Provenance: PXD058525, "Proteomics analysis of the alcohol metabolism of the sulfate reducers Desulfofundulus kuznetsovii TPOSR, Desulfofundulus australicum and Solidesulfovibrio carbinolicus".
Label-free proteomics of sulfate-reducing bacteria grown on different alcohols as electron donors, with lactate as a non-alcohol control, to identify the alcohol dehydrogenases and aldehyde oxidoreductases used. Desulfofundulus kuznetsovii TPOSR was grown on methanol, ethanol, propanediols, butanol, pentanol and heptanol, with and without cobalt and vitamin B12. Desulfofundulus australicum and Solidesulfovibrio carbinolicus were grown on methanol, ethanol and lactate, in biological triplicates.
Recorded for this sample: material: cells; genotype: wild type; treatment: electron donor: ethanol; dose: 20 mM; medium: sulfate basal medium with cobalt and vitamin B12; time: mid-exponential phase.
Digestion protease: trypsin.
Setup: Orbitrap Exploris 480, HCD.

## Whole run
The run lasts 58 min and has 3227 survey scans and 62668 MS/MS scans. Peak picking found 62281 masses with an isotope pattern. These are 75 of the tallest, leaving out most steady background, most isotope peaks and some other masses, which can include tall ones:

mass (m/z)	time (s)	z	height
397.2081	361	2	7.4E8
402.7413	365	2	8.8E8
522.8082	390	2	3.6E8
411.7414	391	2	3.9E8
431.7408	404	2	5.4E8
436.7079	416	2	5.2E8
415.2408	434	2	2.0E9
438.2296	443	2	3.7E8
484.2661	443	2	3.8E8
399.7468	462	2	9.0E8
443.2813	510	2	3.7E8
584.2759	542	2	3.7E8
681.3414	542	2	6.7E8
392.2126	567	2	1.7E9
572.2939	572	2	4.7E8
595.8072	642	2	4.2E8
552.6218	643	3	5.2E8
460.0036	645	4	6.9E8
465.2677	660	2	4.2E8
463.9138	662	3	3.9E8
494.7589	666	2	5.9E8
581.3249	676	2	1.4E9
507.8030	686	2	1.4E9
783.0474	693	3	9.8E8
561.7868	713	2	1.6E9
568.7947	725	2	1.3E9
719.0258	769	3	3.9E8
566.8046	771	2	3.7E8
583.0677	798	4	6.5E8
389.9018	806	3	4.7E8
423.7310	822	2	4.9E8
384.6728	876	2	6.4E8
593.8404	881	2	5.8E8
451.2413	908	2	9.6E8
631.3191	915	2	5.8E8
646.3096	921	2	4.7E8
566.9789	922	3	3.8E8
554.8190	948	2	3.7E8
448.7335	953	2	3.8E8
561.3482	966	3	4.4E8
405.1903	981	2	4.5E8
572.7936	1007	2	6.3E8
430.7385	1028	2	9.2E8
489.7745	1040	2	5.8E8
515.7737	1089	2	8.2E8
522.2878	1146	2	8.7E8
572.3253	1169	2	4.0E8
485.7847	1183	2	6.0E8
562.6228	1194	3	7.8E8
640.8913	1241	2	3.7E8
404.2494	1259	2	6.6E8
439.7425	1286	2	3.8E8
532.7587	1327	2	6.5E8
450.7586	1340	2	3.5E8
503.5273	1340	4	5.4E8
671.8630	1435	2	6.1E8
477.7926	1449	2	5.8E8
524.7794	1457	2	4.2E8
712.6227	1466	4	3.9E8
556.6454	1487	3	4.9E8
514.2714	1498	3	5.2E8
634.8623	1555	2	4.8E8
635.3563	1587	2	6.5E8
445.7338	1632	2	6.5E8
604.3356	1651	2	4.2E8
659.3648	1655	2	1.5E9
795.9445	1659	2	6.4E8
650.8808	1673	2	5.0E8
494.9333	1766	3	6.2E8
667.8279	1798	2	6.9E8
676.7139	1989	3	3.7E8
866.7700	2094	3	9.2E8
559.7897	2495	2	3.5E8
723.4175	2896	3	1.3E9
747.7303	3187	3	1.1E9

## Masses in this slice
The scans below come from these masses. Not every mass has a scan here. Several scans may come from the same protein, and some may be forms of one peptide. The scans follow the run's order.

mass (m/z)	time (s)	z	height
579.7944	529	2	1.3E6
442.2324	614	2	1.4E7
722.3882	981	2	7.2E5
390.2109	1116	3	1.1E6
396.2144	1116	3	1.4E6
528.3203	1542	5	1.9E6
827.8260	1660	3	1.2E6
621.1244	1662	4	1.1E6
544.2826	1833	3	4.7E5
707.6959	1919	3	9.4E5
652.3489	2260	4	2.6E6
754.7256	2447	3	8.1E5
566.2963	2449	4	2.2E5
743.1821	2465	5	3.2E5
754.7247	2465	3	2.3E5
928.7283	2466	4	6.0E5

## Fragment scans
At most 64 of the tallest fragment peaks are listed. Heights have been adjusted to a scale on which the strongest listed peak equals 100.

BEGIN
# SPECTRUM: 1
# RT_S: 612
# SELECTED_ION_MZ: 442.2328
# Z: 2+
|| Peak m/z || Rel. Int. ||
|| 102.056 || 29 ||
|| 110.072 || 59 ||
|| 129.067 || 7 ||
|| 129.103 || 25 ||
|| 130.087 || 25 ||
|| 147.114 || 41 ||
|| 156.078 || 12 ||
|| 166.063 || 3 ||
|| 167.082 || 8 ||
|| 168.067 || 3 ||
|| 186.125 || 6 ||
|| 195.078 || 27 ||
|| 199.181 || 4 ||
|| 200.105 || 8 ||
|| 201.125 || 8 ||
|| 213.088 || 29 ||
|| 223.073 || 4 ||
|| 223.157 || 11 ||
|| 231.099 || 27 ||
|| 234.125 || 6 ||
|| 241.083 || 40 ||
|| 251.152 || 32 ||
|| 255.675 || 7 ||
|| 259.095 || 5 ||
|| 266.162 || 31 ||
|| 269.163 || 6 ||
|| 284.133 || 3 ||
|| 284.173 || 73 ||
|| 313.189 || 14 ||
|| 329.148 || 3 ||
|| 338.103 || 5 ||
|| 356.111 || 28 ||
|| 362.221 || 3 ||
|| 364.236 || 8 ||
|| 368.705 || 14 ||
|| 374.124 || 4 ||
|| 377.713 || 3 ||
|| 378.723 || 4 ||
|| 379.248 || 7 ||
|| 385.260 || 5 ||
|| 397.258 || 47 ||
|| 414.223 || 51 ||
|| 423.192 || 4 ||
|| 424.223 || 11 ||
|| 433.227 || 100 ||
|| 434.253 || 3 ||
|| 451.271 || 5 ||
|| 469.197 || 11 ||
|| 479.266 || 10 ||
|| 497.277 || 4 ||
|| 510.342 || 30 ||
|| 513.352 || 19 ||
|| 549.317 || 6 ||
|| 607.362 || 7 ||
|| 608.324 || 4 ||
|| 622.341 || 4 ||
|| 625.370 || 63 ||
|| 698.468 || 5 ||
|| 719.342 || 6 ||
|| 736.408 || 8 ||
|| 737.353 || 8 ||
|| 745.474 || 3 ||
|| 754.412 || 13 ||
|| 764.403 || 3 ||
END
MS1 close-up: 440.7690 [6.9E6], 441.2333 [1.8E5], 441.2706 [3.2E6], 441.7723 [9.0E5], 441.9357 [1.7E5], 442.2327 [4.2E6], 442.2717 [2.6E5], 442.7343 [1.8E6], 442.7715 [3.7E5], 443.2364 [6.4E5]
Interpretation: EEDLLHK, very high
Peak identities:
102.056 a1
110.072 imm. H
129.103 y1-18
130.087 y1-17
147.114 y1
223.157 LH-28 internal
231.099 a2
241.083 b2-18
251.152 LH internal
255.675 y4^2
259.095 b2
266.162 y2-18
284.173 y2
313.189 y5^2
356.111 b3-18
364.236 LLH internal
368.705 y6-18^2
374.124 b3
377.713 y6^2
379.248 y3-18
397.258 y3
433.227 precursor-18^2
469.197 b4-18
479.266 DLLH internal
510.342 y4
607.362 y5-18
625.370 y5
719.342 b6-18
736.408 y6-18
737.353 b6
754.412 y6

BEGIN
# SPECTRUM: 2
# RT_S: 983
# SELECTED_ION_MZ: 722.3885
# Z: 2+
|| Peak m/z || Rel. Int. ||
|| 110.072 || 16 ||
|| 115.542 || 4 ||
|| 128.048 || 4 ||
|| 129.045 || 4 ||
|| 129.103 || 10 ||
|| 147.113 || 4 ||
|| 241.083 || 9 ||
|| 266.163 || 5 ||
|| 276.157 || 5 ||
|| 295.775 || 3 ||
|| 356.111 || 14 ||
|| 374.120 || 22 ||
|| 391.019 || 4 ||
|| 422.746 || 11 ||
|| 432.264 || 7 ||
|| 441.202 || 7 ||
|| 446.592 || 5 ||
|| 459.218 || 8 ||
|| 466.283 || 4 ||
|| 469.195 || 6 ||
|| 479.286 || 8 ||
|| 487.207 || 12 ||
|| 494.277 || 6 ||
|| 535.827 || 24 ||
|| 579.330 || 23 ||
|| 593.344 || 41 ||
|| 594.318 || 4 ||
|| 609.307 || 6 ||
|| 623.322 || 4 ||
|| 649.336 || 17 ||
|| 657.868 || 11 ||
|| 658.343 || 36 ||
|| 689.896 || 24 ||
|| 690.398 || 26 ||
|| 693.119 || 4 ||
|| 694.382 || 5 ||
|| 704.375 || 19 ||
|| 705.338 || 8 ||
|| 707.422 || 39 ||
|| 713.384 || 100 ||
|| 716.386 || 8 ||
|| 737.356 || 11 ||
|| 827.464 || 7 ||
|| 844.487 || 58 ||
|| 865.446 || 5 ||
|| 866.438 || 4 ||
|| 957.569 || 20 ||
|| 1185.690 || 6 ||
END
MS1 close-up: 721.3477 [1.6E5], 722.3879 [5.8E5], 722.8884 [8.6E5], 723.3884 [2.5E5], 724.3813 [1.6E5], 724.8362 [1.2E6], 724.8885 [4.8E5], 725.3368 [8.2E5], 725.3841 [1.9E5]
Compared with scan 1, the neutral mass is about 560.31 Da heavier. Shared peaks include scan 1's b3, b6 and y1. Shifted by that mass, divided by the ion's charge: that scan's y2 to 844.487 (y6 here), y3 to 957.569 (y7 here), y4^2 to 535.827 (y8^2 here), y5 to 1185.690 (y9 here), y5^2 to 593.344 (y9^2 here).
Interpretation: EEDLLHKFREK, very high
Peak identities:
110.072 imm. H
129.103 y1-18
147.113 y1
241.083 b2-18
266.163 HK internal
276.157 y2
356.111 b3-18
374.120 b3
422.746 y6^2
432.264 y3
469.195 b4-18
479.286 y7^2
487.207 b4
535.827 y8^2
579.330 y4
593.344 y9^2
649.336 b10^2
657.868 y10^2
690.398 y5-17
707.422 y5
713.384 precursor-18^2
737.356 b6
827.464 y6-17
844.487 y6
865.446 b7
957.569 y7
1185.690 y9

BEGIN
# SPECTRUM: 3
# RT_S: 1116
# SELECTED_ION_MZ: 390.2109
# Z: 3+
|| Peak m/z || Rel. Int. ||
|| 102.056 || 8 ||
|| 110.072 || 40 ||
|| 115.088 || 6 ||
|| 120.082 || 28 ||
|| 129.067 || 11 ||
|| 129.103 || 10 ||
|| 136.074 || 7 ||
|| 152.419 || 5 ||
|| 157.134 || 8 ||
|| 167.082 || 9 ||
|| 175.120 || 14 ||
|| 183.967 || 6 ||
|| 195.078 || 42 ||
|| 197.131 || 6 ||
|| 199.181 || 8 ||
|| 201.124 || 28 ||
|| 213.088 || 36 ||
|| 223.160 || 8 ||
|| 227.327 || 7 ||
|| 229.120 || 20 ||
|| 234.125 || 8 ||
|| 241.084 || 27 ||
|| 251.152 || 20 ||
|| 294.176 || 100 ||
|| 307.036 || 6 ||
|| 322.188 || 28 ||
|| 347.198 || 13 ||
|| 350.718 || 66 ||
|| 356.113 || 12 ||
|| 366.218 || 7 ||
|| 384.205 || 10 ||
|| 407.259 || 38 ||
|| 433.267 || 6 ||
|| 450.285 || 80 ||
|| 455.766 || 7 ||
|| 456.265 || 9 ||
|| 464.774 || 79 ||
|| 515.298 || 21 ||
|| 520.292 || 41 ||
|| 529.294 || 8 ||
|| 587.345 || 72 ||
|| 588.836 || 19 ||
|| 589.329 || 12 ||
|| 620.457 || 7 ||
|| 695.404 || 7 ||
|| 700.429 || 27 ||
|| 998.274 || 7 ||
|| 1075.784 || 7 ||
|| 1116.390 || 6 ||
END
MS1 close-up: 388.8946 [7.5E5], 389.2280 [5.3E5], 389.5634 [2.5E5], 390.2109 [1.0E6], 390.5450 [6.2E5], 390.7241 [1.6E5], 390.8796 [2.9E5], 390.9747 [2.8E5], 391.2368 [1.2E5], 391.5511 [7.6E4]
Interpretation: EE[Dehydrated]DLLHKFR, low / EED[Dehydrated]LLHKFR, very low / E[Dehydrated]EDLLHKFR, very low
These differ only in where the modification sits.
Peak identities under the best match:
102.056 a1
110.072 imm. H
120.082 imm. F
175.120 y1
201.124 DL-28 internal
213.088 a2
229.120 DL internal
241.084 b2
251.152 LH internal
294.176 y4^2
322.188 y2
347.198 y8^3
350.718 y5^2
356.113 b3
384.205 precursor-18^3
407.259 y6^2
450.285 y3
455.766 y7-18^2
456.265 y7-17^2
464.774 y7^2
520.292 y8^2
587.345 y4
700.429 y5

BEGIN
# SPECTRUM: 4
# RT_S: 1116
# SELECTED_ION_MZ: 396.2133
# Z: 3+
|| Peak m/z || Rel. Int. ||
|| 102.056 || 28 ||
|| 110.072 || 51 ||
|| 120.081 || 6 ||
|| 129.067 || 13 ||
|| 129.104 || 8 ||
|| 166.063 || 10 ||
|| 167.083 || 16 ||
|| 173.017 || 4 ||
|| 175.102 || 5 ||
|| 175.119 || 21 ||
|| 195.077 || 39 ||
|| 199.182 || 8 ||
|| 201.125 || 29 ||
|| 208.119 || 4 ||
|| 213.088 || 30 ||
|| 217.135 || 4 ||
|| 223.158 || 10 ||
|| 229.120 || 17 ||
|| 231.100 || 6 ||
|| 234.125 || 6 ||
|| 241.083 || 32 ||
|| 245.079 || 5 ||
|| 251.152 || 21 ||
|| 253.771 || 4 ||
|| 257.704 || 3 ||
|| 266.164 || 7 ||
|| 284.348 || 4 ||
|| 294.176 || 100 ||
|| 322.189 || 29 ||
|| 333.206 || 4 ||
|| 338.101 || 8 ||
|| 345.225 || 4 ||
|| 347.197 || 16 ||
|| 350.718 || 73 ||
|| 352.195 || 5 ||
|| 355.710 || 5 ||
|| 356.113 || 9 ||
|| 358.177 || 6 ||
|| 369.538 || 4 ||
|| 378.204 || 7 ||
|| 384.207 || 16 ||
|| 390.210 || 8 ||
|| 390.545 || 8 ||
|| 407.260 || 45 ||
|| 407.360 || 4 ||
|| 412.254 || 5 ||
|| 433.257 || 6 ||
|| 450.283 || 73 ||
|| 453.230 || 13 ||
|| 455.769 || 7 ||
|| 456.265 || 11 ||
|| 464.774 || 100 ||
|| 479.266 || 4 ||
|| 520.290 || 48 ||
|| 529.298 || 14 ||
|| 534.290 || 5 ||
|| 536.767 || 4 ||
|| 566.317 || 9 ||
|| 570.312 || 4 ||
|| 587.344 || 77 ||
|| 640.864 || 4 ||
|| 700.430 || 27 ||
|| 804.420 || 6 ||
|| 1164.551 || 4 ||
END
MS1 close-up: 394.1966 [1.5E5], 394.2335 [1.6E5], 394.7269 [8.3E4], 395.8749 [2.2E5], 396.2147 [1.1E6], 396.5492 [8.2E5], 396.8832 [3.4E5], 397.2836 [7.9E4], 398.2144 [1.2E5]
Relative to scan 2, the neutral mass is about 257.14 Da lighter. Moved by the same mass, divided by the ion's charge: scan 2's y3 to 175.119 (y1 here), y4 to 322.189 (y2 here), y5 to 450.283 (y3 here), y6 to 587.344 (y4 here), y6^2 to 294.176 (y4^2 here).
Interpretation: EEDLLHKFR, very high
Peak identities:
102.056 a1
110.072 imm. H
120.081 imm. F
175.119 y1
201.125 DL-28 internal
217.135 y3-17^2
223.158 LH-28 internal
229.120 DL internal
231.100 a2
241.083 b2-18
245.079 ED internal
251.152 LH internal
266.164 HK internal
294.176 y4^2
322.189 y2
350.718 y5^2
356.113 b3-18
390.210 precursor-18^3
390.545 precursor-18^3+i
407.260 y6^2
433.257 y3-17
450.283 y3
455.769 y7-18^2
456.265 y7-17^2
464.774 y7^2
479.266 DLLH internal
520.290 y8-18^2
529.298 y8^2
570.312 y4-17
587.344 y4
700.430 y5

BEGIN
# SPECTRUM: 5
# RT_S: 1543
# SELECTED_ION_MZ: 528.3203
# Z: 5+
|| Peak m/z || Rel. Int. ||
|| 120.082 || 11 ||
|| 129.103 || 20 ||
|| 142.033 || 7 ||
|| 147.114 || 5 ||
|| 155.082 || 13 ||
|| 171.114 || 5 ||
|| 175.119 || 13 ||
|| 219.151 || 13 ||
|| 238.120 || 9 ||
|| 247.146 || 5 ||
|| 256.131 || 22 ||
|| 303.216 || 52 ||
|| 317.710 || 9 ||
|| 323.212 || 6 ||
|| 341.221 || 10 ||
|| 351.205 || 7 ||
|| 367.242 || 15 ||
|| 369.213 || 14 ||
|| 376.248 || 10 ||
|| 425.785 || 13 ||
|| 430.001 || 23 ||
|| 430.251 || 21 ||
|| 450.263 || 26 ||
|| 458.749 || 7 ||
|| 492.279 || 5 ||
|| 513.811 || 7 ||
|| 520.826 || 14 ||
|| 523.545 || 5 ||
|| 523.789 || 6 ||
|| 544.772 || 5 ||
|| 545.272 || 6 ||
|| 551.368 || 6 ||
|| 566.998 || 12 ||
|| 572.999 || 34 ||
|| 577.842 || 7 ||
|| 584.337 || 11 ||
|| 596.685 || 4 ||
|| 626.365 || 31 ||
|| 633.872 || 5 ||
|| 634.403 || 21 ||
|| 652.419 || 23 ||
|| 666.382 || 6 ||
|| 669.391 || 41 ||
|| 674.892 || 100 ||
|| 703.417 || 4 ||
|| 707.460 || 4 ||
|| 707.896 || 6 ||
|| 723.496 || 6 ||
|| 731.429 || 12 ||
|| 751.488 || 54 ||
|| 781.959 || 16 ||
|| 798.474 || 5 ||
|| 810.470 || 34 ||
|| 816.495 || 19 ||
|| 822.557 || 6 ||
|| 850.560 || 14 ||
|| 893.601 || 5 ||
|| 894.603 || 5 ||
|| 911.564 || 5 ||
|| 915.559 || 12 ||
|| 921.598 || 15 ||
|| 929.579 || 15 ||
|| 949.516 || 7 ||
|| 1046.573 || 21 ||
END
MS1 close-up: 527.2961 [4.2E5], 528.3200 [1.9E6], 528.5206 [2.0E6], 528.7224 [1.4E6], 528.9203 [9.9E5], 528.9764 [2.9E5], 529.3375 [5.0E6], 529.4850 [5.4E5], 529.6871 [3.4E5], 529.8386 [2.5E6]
Interpretation: LRPALTVVAPGTLPPQIRPIEDKR, very high
Peak identities:
155.082 PG internal
171.114 VA internal
175.119 y1
238.120 PGT-18 internal
256.131 PGT internal
303.216 y2
317.710 b6-18^2
367.242 b3
369.213 PGTL internal
376.248 b7^2
425.785 b8^2
450.263 y11^3
513.811 y8^2
551.368 b5
572.999 y15^3
577.842 y9^2
596.685 y16^3
626.365 y10^2
634.403 b6-18
652.419 b6
666.382 y11-17^2
674.892 y11^2
723.496 a7
731.429 y12^2
751.488 b7
781.959 y13^2
810.470 y14^2
822.557 a8
850.560 b8
893.601 a9
921.598 b9

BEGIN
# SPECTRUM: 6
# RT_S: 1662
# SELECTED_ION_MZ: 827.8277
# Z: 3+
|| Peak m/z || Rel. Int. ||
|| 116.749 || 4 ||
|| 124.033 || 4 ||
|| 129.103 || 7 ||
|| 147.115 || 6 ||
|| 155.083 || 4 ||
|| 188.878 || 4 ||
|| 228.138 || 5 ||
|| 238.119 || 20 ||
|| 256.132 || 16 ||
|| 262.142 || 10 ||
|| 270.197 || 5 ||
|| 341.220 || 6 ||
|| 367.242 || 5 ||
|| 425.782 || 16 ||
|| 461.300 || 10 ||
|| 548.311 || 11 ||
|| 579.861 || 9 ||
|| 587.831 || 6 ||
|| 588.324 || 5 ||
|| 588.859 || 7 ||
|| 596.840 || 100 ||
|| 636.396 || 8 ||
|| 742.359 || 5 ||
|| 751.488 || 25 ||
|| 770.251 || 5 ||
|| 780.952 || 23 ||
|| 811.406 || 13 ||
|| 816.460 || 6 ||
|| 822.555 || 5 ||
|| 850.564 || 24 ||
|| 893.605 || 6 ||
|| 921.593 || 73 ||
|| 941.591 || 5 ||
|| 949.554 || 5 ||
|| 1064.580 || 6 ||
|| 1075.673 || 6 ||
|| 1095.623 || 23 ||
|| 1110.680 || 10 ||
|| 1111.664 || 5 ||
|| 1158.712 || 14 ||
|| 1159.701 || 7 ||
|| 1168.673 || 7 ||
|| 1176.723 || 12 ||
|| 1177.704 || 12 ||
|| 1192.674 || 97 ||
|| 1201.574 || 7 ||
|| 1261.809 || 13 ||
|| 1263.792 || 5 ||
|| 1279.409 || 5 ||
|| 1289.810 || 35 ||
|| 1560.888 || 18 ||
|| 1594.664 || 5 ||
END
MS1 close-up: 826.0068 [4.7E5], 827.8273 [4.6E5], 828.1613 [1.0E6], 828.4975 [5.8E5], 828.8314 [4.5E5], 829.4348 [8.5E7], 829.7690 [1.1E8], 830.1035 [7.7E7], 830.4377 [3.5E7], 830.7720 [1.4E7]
Against scan 5, the neutral mass is about 156.10 Da lighter. Recurring here: that scan's b3, b7, b8, b8^2 and b9. Moved by the same mass, divided by the ion's charge: that scan's y2 to 147.115 (y1 here), y10^2 to 548.311 (y9^2 here), y11^2 to 596.840 (y10^2 here).
Interpretation: LRPALTVVAPGTLPPQIRPIEDK, very high
Peak identities:
129.103 y1-18
147.115 y1
155.083 PG internal
238.119 PGT-18 internal
256.132 PGT internal
262.142 y2
270.197 b2
367.242 b3
425.782 b8^2
461.300 b9^2
548.311 y9^2
579.861 b12-18^2
587.831 y10-18^2
588.324 y10-17^2
588.859 b12^2
596.840 y10^2
636.396 b13-18^2
751.488 b7
780.952 y14^2
816.460 y15^2
850.564 b8
893.605 a9
921.593 b9
1075.673 b11
1095.623 y9
1110.680 b21^2
1158.712 b12-18
1159.701 b12-17
1176.723 b12
1192.674 y10
1261.809 a13
1289.810 b13
1560.888 y14

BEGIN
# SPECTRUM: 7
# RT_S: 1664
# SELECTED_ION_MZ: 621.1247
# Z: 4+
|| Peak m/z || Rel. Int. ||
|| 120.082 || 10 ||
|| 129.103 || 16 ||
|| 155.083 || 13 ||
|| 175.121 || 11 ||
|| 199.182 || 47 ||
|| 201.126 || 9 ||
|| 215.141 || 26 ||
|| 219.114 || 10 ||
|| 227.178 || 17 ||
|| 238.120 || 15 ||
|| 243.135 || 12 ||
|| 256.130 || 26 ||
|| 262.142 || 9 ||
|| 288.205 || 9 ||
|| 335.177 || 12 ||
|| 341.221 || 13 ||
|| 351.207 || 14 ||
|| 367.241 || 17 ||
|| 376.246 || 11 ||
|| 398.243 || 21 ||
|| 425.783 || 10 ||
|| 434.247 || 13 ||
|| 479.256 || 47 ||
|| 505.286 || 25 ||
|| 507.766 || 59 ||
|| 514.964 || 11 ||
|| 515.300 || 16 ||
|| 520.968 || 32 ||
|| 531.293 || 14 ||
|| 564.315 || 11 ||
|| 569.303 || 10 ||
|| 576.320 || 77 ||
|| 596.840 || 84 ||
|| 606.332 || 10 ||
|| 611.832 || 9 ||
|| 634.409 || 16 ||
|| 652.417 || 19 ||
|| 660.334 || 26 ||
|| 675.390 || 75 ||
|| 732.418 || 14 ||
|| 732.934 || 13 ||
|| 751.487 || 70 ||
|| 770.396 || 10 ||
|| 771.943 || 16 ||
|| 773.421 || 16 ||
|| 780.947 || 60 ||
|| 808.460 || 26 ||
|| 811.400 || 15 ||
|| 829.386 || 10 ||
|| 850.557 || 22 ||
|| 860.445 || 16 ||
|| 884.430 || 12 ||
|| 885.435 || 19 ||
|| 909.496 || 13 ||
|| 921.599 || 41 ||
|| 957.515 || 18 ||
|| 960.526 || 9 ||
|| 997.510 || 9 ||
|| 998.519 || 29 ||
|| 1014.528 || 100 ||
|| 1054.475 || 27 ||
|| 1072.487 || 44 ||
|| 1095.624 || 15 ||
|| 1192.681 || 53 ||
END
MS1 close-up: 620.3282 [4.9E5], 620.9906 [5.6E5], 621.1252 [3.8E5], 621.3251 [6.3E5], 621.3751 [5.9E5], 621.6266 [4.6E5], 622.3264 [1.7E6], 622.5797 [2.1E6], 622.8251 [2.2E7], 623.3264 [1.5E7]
The same neutral mass as scan 6, in a different charge state and at about the same time. Recurring here: that scan's b8, b8^2, b9, y2, y9, y10, y10^2 and y14^2.
Interpretation: LRPALTVVAPGTLPPQIRPIEDK, high
Peak identities:
129.103 y1-18
175.121 b3-18^2
238.120 PGT-18 internal
256.130 PGT internal
262.142 y2
376.246 b7^2
425.783 b8^2
520.968 y14^3
596.840 y10^2
634.409 b6-18
652.417 b6
732.418 y13^2
751.487 b7
771.943 y14-18^2
780.947 y14^2
850.557 b8
921.599 b9
1095.624 y9
1192.681 y10
Probable second peptide in the scan: EEIKEAEAGDIVAAVGMK [z=3] - y3 335.177, y4 434.247, y5 505.286, y6 576.320, y7 675.390, y10 960.526, b10 1072.487

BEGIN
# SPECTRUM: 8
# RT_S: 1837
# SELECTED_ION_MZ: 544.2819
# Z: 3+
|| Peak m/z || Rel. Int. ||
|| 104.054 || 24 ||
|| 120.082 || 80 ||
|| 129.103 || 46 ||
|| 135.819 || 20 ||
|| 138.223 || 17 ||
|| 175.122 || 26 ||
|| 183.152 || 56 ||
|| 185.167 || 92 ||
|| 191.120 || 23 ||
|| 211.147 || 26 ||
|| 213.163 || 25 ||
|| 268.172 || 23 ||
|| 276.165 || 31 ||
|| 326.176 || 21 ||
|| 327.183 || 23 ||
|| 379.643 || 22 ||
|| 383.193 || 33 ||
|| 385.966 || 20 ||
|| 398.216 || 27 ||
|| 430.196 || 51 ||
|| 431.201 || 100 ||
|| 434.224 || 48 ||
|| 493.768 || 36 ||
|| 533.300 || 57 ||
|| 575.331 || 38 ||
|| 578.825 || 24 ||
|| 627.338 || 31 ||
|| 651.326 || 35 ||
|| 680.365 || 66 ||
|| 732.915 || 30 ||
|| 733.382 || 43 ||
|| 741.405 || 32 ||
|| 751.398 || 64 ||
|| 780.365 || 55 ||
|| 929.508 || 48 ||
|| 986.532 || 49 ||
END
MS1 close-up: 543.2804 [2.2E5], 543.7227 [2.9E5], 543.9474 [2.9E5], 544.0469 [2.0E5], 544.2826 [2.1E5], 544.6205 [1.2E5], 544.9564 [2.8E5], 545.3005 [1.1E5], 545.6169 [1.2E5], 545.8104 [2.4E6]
Interpretation: KDLYMEVAFVTGEK at M+1, high
Peak identities:
104.054 imm. M
120.082 imm. F
129.103 y1-18
431.201 MEVA internal
434.224 y4
533.300 y5
651.326 b5
680.365 y6
733.382 y7-18
751.398 y7
780.365 b6

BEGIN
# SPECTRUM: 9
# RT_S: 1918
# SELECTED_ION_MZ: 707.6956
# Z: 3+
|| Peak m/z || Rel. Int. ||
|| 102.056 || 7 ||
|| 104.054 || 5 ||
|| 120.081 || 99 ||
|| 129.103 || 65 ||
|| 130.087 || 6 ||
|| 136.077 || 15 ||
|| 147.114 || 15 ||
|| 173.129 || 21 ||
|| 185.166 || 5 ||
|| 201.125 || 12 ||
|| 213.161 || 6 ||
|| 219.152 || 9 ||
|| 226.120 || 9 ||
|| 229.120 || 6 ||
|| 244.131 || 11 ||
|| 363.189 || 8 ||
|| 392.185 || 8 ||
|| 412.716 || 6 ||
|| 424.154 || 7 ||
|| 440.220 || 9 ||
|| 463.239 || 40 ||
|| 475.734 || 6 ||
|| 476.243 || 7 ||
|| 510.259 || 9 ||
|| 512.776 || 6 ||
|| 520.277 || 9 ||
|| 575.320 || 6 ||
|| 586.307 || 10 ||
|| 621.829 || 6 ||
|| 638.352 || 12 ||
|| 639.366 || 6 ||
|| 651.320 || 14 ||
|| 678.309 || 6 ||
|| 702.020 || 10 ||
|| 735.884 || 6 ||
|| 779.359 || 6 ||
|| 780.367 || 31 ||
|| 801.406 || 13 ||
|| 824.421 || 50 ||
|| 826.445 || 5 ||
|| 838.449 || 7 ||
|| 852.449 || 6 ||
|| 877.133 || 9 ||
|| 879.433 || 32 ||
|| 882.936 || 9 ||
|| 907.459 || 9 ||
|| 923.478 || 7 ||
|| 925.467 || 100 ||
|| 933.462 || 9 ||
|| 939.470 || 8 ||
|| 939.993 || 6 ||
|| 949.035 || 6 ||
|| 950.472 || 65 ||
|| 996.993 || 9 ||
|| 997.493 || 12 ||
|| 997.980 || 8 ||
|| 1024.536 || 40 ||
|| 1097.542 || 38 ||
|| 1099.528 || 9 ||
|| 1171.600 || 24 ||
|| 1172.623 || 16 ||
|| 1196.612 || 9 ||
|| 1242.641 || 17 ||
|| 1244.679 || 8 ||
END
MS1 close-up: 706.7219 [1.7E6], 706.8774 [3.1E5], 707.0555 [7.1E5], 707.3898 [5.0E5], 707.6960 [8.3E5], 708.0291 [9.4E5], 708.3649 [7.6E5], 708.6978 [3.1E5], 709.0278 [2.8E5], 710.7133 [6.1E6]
Interpretation: KDLYMEVAFVTGEKFSEK, very high
Peak identities:
102.056 imm. E
104.054 imm. M
120.081 imm. F
129.103 y1-18
130.087 y1-17
136.077 imm. Y
147.114 y1
173.129 VT-28 internal
201.125 VT internal
226.120 b2-18
229.120 DL internal
244.131 b2
363.189 y3
392.185 DLY internal
412.716 y7^2
424.154 YME internal
440.220 b7^2
463.239 y8^2
475.734 b8^2
510.259 y4
512.776 y9^2
520.277 b4
586.307 y10^2
621.829 y11^2
638.352 y5
651.320 b5
702.020 precursor-17^3
735.884 y13^2
780.367 b6
801.406 y14^2
824.421 y7
879.433 b7
882.936 y15^2
907.459 y8-18
925.467 y8
939.470 y16^2
950.472 b8
996.993 y17^2
997.493 y17^2+i
1024.536 y9
1097.542 b9
1171.600 y10
1196.612 b10
1242.641 y11

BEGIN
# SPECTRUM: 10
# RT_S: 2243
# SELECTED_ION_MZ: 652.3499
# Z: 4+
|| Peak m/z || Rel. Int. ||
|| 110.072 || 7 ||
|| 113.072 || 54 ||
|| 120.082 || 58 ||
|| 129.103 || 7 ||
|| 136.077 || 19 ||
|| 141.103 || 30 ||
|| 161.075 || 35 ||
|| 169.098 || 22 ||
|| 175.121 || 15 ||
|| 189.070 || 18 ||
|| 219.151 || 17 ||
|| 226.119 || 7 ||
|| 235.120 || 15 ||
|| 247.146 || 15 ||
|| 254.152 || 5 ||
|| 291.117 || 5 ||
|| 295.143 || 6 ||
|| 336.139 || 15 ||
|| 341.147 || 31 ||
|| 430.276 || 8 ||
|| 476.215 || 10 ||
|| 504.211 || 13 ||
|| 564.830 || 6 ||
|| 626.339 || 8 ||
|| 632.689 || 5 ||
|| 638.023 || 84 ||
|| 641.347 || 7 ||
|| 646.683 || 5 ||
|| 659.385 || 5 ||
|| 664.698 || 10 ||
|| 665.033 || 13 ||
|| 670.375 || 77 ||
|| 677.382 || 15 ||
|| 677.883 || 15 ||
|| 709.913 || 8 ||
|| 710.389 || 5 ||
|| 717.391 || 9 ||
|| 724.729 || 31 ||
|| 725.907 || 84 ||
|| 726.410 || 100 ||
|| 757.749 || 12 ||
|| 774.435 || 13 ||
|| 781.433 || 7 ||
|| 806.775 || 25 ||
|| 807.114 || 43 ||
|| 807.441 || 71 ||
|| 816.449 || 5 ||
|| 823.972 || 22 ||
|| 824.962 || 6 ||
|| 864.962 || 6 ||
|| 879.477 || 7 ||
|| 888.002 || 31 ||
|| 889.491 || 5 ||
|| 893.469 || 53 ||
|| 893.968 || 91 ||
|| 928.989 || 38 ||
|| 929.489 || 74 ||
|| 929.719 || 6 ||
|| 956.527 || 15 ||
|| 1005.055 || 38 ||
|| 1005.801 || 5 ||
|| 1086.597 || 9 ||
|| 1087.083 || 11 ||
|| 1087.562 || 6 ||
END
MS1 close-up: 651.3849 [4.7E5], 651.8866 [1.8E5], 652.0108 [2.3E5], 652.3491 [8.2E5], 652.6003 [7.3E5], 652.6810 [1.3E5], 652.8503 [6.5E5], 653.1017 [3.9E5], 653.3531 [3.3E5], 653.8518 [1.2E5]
Interpretation: GMFVYPHQVEQVITRFEEIKR, very high
Peak identities:
110.072 imm. H
120.082 imm. F
136.077 imm. Y
161.075 a2
175.121 y1
189.070 b2
336.139 b3
638.023 y15^3
670.375 y16^3
709.913 y11^2
724.729 y17^3
757.749 y18^3
774.435 y12^2
806.775 y19^3
807.114 y19^3+i
823.972 y13^2
879.477 y14-17^2
888.002 y14^2
893.469 b15^2
893.968 b15^2+i
956.527 y15^2
1005.055 y16^2
1086.597 y17^2

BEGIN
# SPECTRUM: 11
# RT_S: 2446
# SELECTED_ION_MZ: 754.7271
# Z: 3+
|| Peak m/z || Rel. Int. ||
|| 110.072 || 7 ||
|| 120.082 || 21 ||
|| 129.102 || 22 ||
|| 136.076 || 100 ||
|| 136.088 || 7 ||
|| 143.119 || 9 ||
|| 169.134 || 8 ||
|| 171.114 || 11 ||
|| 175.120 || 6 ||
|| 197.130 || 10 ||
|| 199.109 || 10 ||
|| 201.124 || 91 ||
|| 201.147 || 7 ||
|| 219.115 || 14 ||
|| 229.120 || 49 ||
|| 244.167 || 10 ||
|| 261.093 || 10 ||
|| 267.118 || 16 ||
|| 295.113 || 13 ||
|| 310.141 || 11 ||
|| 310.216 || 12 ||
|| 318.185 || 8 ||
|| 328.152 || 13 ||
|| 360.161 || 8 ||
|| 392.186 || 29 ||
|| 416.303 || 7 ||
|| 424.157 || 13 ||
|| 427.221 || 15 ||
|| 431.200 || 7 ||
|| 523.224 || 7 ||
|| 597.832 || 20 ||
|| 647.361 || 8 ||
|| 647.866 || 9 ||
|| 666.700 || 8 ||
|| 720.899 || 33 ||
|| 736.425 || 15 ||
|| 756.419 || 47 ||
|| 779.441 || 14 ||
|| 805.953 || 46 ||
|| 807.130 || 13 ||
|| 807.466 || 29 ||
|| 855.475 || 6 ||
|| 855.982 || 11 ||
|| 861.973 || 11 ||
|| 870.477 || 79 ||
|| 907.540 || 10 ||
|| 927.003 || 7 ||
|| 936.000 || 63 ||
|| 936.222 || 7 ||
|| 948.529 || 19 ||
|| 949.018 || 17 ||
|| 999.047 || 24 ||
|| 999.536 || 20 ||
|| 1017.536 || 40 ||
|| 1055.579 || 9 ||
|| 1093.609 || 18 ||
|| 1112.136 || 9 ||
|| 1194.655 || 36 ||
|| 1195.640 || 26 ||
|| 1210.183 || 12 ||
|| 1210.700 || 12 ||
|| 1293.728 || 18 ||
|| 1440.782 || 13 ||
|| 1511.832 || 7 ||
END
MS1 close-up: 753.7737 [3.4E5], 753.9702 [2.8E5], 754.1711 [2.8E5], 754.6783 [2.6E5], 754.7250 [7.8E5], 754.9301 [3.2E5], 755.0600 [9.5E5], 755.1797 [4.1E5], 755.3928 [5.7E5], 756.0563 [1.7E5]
Interpretation: DLYMEVAFVTGEKFSEKLR, very high
Peak identities:
120.082 imm. F
136.076 imm. Y
143.119 VA-28 internal
171.114 VA internal
175.120 y1
201.124 a2
219.115 AF internal
229.120 b2
261.093 ME internal
267.118 YM-28 internal
295.113 YM internal
318.185 VAF internal
360.161 MEV internal
392.186 b3
416.303 y3
424.157 YME internal
431.200 MEVA internal
523.224 b4
597.832 y10^2
647.361 y11^2
647.866 y11^2+i
720.899 y12^2
756.419 y13^2
779.441 y6
805.953 y14^2
861.973 y15-17^2
870.477 y15^2
907.540 y7
927.003 y16-18^2
936.000 y16^2
1017.536 y17^2
1093.609 y9
1194.655 y10
1293.728 y11
1440.782 y12
1511.832 y13

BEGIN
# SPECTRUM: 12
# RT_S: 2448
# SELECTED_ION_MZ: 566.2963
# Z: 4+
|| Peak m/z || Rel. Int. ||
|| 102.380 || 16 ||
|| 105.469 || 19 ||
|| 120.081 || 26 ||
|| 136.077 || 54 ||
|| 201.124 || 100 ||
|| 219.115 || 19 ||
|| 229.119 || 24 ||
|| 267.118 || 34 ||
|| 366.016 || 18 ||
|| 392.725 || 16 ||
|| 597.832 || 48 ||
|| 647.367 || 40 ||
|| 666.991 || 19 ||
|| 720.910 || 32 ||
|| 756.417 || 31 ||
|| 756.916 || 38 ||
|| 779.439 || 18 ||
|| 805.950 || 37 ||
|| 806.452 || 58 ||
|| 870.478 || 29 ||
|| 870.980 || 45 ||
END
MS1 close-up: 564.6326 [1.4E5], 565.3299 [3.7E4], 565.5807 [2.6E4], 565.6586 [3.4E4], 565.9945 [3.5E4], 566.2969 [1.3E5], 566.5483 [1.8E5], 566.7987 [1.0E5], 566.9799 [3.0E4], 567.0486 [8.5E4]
The same neutral mass as scan 11, at another charge and at about the same time. Recurring here: that scan's b2, y6, y10^2, y11^2, y12^2, y13^2, y14^2 and y15^2.
Interpretation: DLYMEVAFVTGEKFSEKLR, high
Peak identities:
120.081 imm. F
136.077 imm. Y
201.124 a2
219.115 AF internal
229.119 b2
597.832 y10^2
647.367 y11^2
720.910 y12^2
756.417 y13^2
756.916 y13^2+i
779.439 y6
805.950 y14^2
806.452 y14^2+i
870.478 y15^2
870.980 y15^2+i

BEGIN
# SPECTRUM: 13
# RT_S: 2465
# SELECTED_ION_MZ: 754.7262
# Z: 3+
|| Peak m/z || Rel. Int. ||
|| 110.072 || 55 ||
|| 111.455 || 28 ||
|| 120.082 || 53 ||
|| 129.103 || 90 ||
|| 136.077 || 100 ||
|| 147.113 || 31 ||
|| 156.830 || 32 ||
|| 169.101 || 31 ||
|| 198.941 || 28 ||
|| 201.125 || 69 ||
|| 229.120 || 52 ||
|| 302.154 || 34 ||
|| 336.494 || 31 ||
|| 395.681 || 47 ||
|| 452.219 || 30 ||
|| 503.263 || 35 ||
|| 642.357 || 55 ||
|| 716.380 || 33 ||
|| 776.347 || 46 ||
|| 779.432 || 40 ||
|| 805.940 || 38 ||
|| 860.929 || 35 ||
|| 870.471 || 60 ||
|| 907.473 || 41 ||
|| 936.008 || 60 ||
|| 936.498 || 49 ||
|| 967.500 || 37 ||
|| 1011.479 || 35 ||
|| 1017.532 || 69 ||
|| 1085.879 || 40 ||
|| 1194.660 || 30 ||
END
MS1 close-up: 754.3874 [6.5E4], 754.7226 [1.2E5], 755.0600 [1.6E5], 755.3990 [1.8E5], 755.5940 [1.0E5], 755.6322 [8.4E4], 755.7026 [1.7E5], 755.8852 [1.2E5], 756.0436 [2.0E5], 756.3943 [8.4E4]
The same neutral mass as scan 12, in a different charge state and at about the same time. Recurring here: scan 12's b2, y6, y14^2 and y15^2.
Interpretation: DLYMEVAFVTGEKFSEKLR, high
Peak identities:
120.082 imm. F
136.077 imm. Y
201.125 a2
229.120 b2
716.380 y18^3
779.432 y6
805.940 y14^2
870.471 y15^2
936.008 y16^2
1017.532 y17^2
1194.660 y10

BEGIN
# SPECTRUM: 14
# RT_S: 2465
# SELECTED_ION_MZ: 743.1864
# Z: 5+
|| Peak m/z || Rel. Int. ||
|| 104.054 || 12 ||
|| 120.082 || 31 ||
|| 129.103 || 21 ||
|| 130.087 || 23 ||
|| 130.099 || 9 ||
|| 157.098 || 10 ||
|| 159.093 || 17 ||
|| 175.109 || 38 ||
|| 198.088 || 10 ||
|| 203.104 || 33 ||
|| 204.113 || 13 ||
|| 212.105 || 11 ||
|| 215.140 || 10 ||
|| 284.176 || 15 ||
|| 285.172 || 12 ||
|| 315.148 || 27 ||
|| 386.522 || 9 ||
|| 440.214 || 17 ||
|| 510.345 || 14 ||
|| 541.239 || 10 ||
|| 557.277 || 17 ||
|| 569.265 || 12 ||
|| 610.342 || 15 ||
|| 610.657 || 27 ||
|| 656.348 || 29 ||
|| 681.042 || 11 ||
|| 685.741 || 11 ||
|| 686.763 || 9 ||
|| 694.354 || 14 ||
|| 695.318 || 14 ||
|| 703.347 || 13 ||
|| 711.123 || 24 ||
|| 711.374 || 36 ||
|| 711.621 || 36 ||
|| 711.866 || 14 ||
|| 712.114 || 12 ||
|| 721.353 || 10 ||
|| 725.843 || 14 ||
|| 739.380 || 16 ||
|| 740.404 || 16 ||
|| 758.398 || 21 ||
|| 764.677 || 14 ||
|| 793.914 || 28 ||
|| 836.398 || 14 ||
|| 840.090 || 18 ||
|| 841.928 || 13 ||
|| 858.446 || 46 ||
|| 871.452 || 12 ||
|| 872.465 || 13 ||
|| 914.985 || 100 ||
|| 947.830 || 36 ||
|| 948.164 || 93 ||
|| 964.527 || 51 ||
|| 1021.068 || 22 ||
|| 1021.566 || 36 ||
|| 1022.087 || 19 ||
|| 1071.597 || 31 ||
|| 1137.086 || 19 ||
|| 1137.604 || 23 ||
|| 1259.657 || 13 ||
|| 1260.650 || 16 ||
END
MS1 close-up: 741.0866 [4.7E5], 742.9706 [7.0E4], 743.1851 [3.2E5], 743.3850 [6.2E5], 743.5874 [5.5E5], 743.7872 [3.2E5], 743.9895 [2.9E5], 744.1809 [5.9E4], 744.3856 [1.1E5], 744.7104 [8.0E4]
Interpretation: WQIEVTNPGGIDEMTLVIEASNFKREEDLLHK, high
Peak identities:
104.054 imm. M
120.082 imm. F
129.103 y1-18
130.087 y1-17
159.093 imm. W
212.105 NP internal
215.140 TL internal
284.176 y2
315.148 b2
510.345 y4
557.277 b4
569.265 PGGIDE internal
656.348 b5
681.042 y17^3
739.380 b6-18
758.398 y12^2
793.914 y13^2
858.446 y14^2
871.452 b7
914.985 y15^2
947.830 y25^3
948.164 y25^3+i
964.527 y16^2
1021.068 y17^2
1021.566 y8-18
1071.597 y18^2

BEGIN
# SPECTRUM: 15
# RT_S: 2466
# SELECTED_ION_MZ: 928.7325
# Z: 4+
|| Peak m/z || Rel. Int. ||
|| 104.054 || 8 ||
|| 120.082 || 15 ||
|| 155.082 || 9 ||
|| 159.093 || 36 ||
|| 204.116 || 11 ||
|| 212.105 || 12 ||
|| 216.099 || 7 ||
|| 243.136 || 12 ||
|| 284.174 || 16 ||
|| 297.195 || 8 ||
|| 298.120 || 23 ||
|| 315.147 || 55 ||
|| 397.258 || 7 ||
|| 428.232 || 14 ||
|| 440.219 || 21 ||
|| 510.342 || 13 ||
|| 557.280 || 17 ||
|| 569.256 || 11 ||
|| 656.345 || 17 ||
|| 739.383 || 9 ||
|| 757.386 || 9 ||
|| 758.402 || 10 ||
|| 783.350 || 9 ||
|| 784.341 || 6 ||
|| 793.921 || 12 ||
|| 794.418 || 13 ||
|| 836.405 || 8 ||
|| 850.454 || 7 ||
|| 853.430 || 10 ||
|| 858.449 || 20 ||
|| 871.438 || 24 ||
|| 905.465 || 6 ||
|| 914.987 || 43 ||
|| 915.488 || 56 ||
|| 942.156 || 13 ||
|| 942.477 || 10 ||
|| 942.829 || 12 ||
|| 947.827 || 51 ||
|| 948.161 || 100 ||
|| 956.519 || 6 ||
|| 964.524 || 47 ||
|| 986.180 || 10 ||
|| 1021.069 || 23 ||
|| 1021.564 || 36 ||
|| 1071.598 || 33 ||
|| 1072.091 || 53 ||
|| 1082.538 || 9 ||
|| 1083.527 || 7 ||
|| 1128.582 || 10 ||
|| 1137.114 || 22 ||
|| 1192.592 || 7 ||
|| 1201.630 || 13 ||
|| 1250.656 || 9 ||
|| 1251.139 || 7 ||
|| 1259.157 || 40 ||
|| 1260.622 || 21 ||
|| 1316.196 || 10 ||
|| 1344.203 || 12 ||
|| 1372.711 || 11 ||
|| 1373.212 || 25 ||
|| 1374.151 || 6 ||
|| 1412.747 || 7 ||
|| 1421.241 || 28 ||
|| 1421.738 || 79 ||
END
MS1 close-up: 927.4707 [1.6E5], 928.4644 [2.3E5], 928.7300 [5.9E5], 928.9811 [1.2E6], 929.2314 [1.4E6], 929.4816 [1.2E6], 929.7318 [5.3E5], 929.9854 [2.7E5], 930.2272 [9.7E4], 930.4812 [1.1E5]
Same neutral mass as scan 14, in a different charge state and at about the same time. Recurring here: scan 14's y12^2, y13^2, y14^2, y15^2, y16^2, y17^2, y18^2 and y25^3.
Interpretation: WQIEVTNPGGIDEMTLVIEASNFKREEDLLHK, very high
Peak identities:
104.054 imm. M
120.082 imm. F
155.082 PG internal
159.093 imm. W
212.105 NP internal
216.099 TN internal
243.136 IE internal
284.174 y2
298.120 b2-17
315.147 b2
397.258 y3
428.232 b3
440.219 PGGID internal
510.342 y4
557.280 b4
656.345 b5
739.383 b6-18
757.386 b6
758.402 y12^2
793.921 y13^2
794.418 y13^2+i
853.430 b7-18
858.449 y14^2
871.438 b7
914.987 y15^2
915.488 y24^3
947.827 y25^3
948.161 y25^3+i
964.524 y16^2
1021.069 y17^2
1021.564 y8-18
1071.598 y18^2
1072.091 y18^2+i
1082.538 b10
1128.582 y19-17^2
1137.114 y19^2
1201.630 y20^2
1259.157 y21^2
1344.203 y23^2
1372.711 y24^2
1373.212 y24^2+i
1412.747 y25-17^2
1421.241 y25^2
1421.738 y25^2+i

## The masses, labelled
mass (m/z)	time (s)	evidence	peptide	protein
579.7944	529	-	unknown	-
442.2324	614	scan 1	EEDLLHK	Phenylacetate--CoA ligase family protein (A0A4P6HKR7)
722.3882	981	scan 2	EEDLLHKFREK	Phenylacetate--CoA ligase family protein (A0A4P6HKR7)
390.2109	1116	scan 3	EE[Dehydrated]DLLHKFR (site uncertain)	Phenylacetate--CoA ligase family protein (A0A4P6HKR7)
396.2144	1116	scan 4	EEDLLHKFR	Phenylacetate--CoA ligase family protein (A0A4P6HKR7)
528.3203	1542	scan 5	LRPALTVVAPGTLPPQIRPIEDKR	Phenylacetate--CoA ligase family protein (A0A4P6HKR7)
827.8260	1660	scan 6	LRPALTVVAPGTLPPQIRPIEDK	Phenylacetate--CoA ligase family protein (A0A4P6HKR7)
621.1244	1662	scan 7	LRPALTVVAPGTLPPQIRPIEDK	Phenylacetate--CoA ligase family protein (A0A4P6HKR7)
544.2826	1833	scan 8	KDLYMEVAFVTGEK at M+1	Phenylacetate--CoA ligase family protein (A0A4P6HKR7)
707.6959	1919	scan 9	KDLYMEVAFVTGEKFSEK	Phenylacetate--CoA ligase family protein (A0A4P6HKR7)
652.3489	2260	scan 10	GMFVYPHQVEQVITRFEEIKR	Phenylacetate--CoA ligase family protein (A0A4P6HKR7)
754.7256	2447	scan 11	DLYMEVAFVTGEKFSEKLR	Phenylacetate--CoA ligase family protein (A0A4P6HKR7)
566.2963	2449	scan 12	DLYMEVAFVTGEKFSEKLR	Phenylacetate--CoA ligase family protein (A0A4P6HKR7)
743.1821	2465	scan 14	WQIEVTNPGGIDEMTLVIEASNFKREEDLLHK	Phenylacetate--CoA ligase family protein (A0A4P6HKR7)
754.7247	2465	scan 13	DLYMEVAFVTGEKFSEKLR	Phenylacetate--CoA ligase family protein (A0A4P6HKR7)
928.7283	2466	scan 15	WQIEVTNPGGIDEMTLVIEASNFKREEDLLHK	Phenylacetate--CoA ligase family protein (A0A4P6HKR7)

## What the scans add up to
- Scans 1, 2, 3, 4, 5, 6, 7, 8, 9, 10, 11, 12, 13, 14 and 15: 10 peptides of Phenylacetate--CoA ligase family protein (C3Y92_07680, A0A4P6HKR7, Solidesulfovibrio carbinolicus). These scans cover residues 206-225, 336-392 and 395-418 of its 421 residues.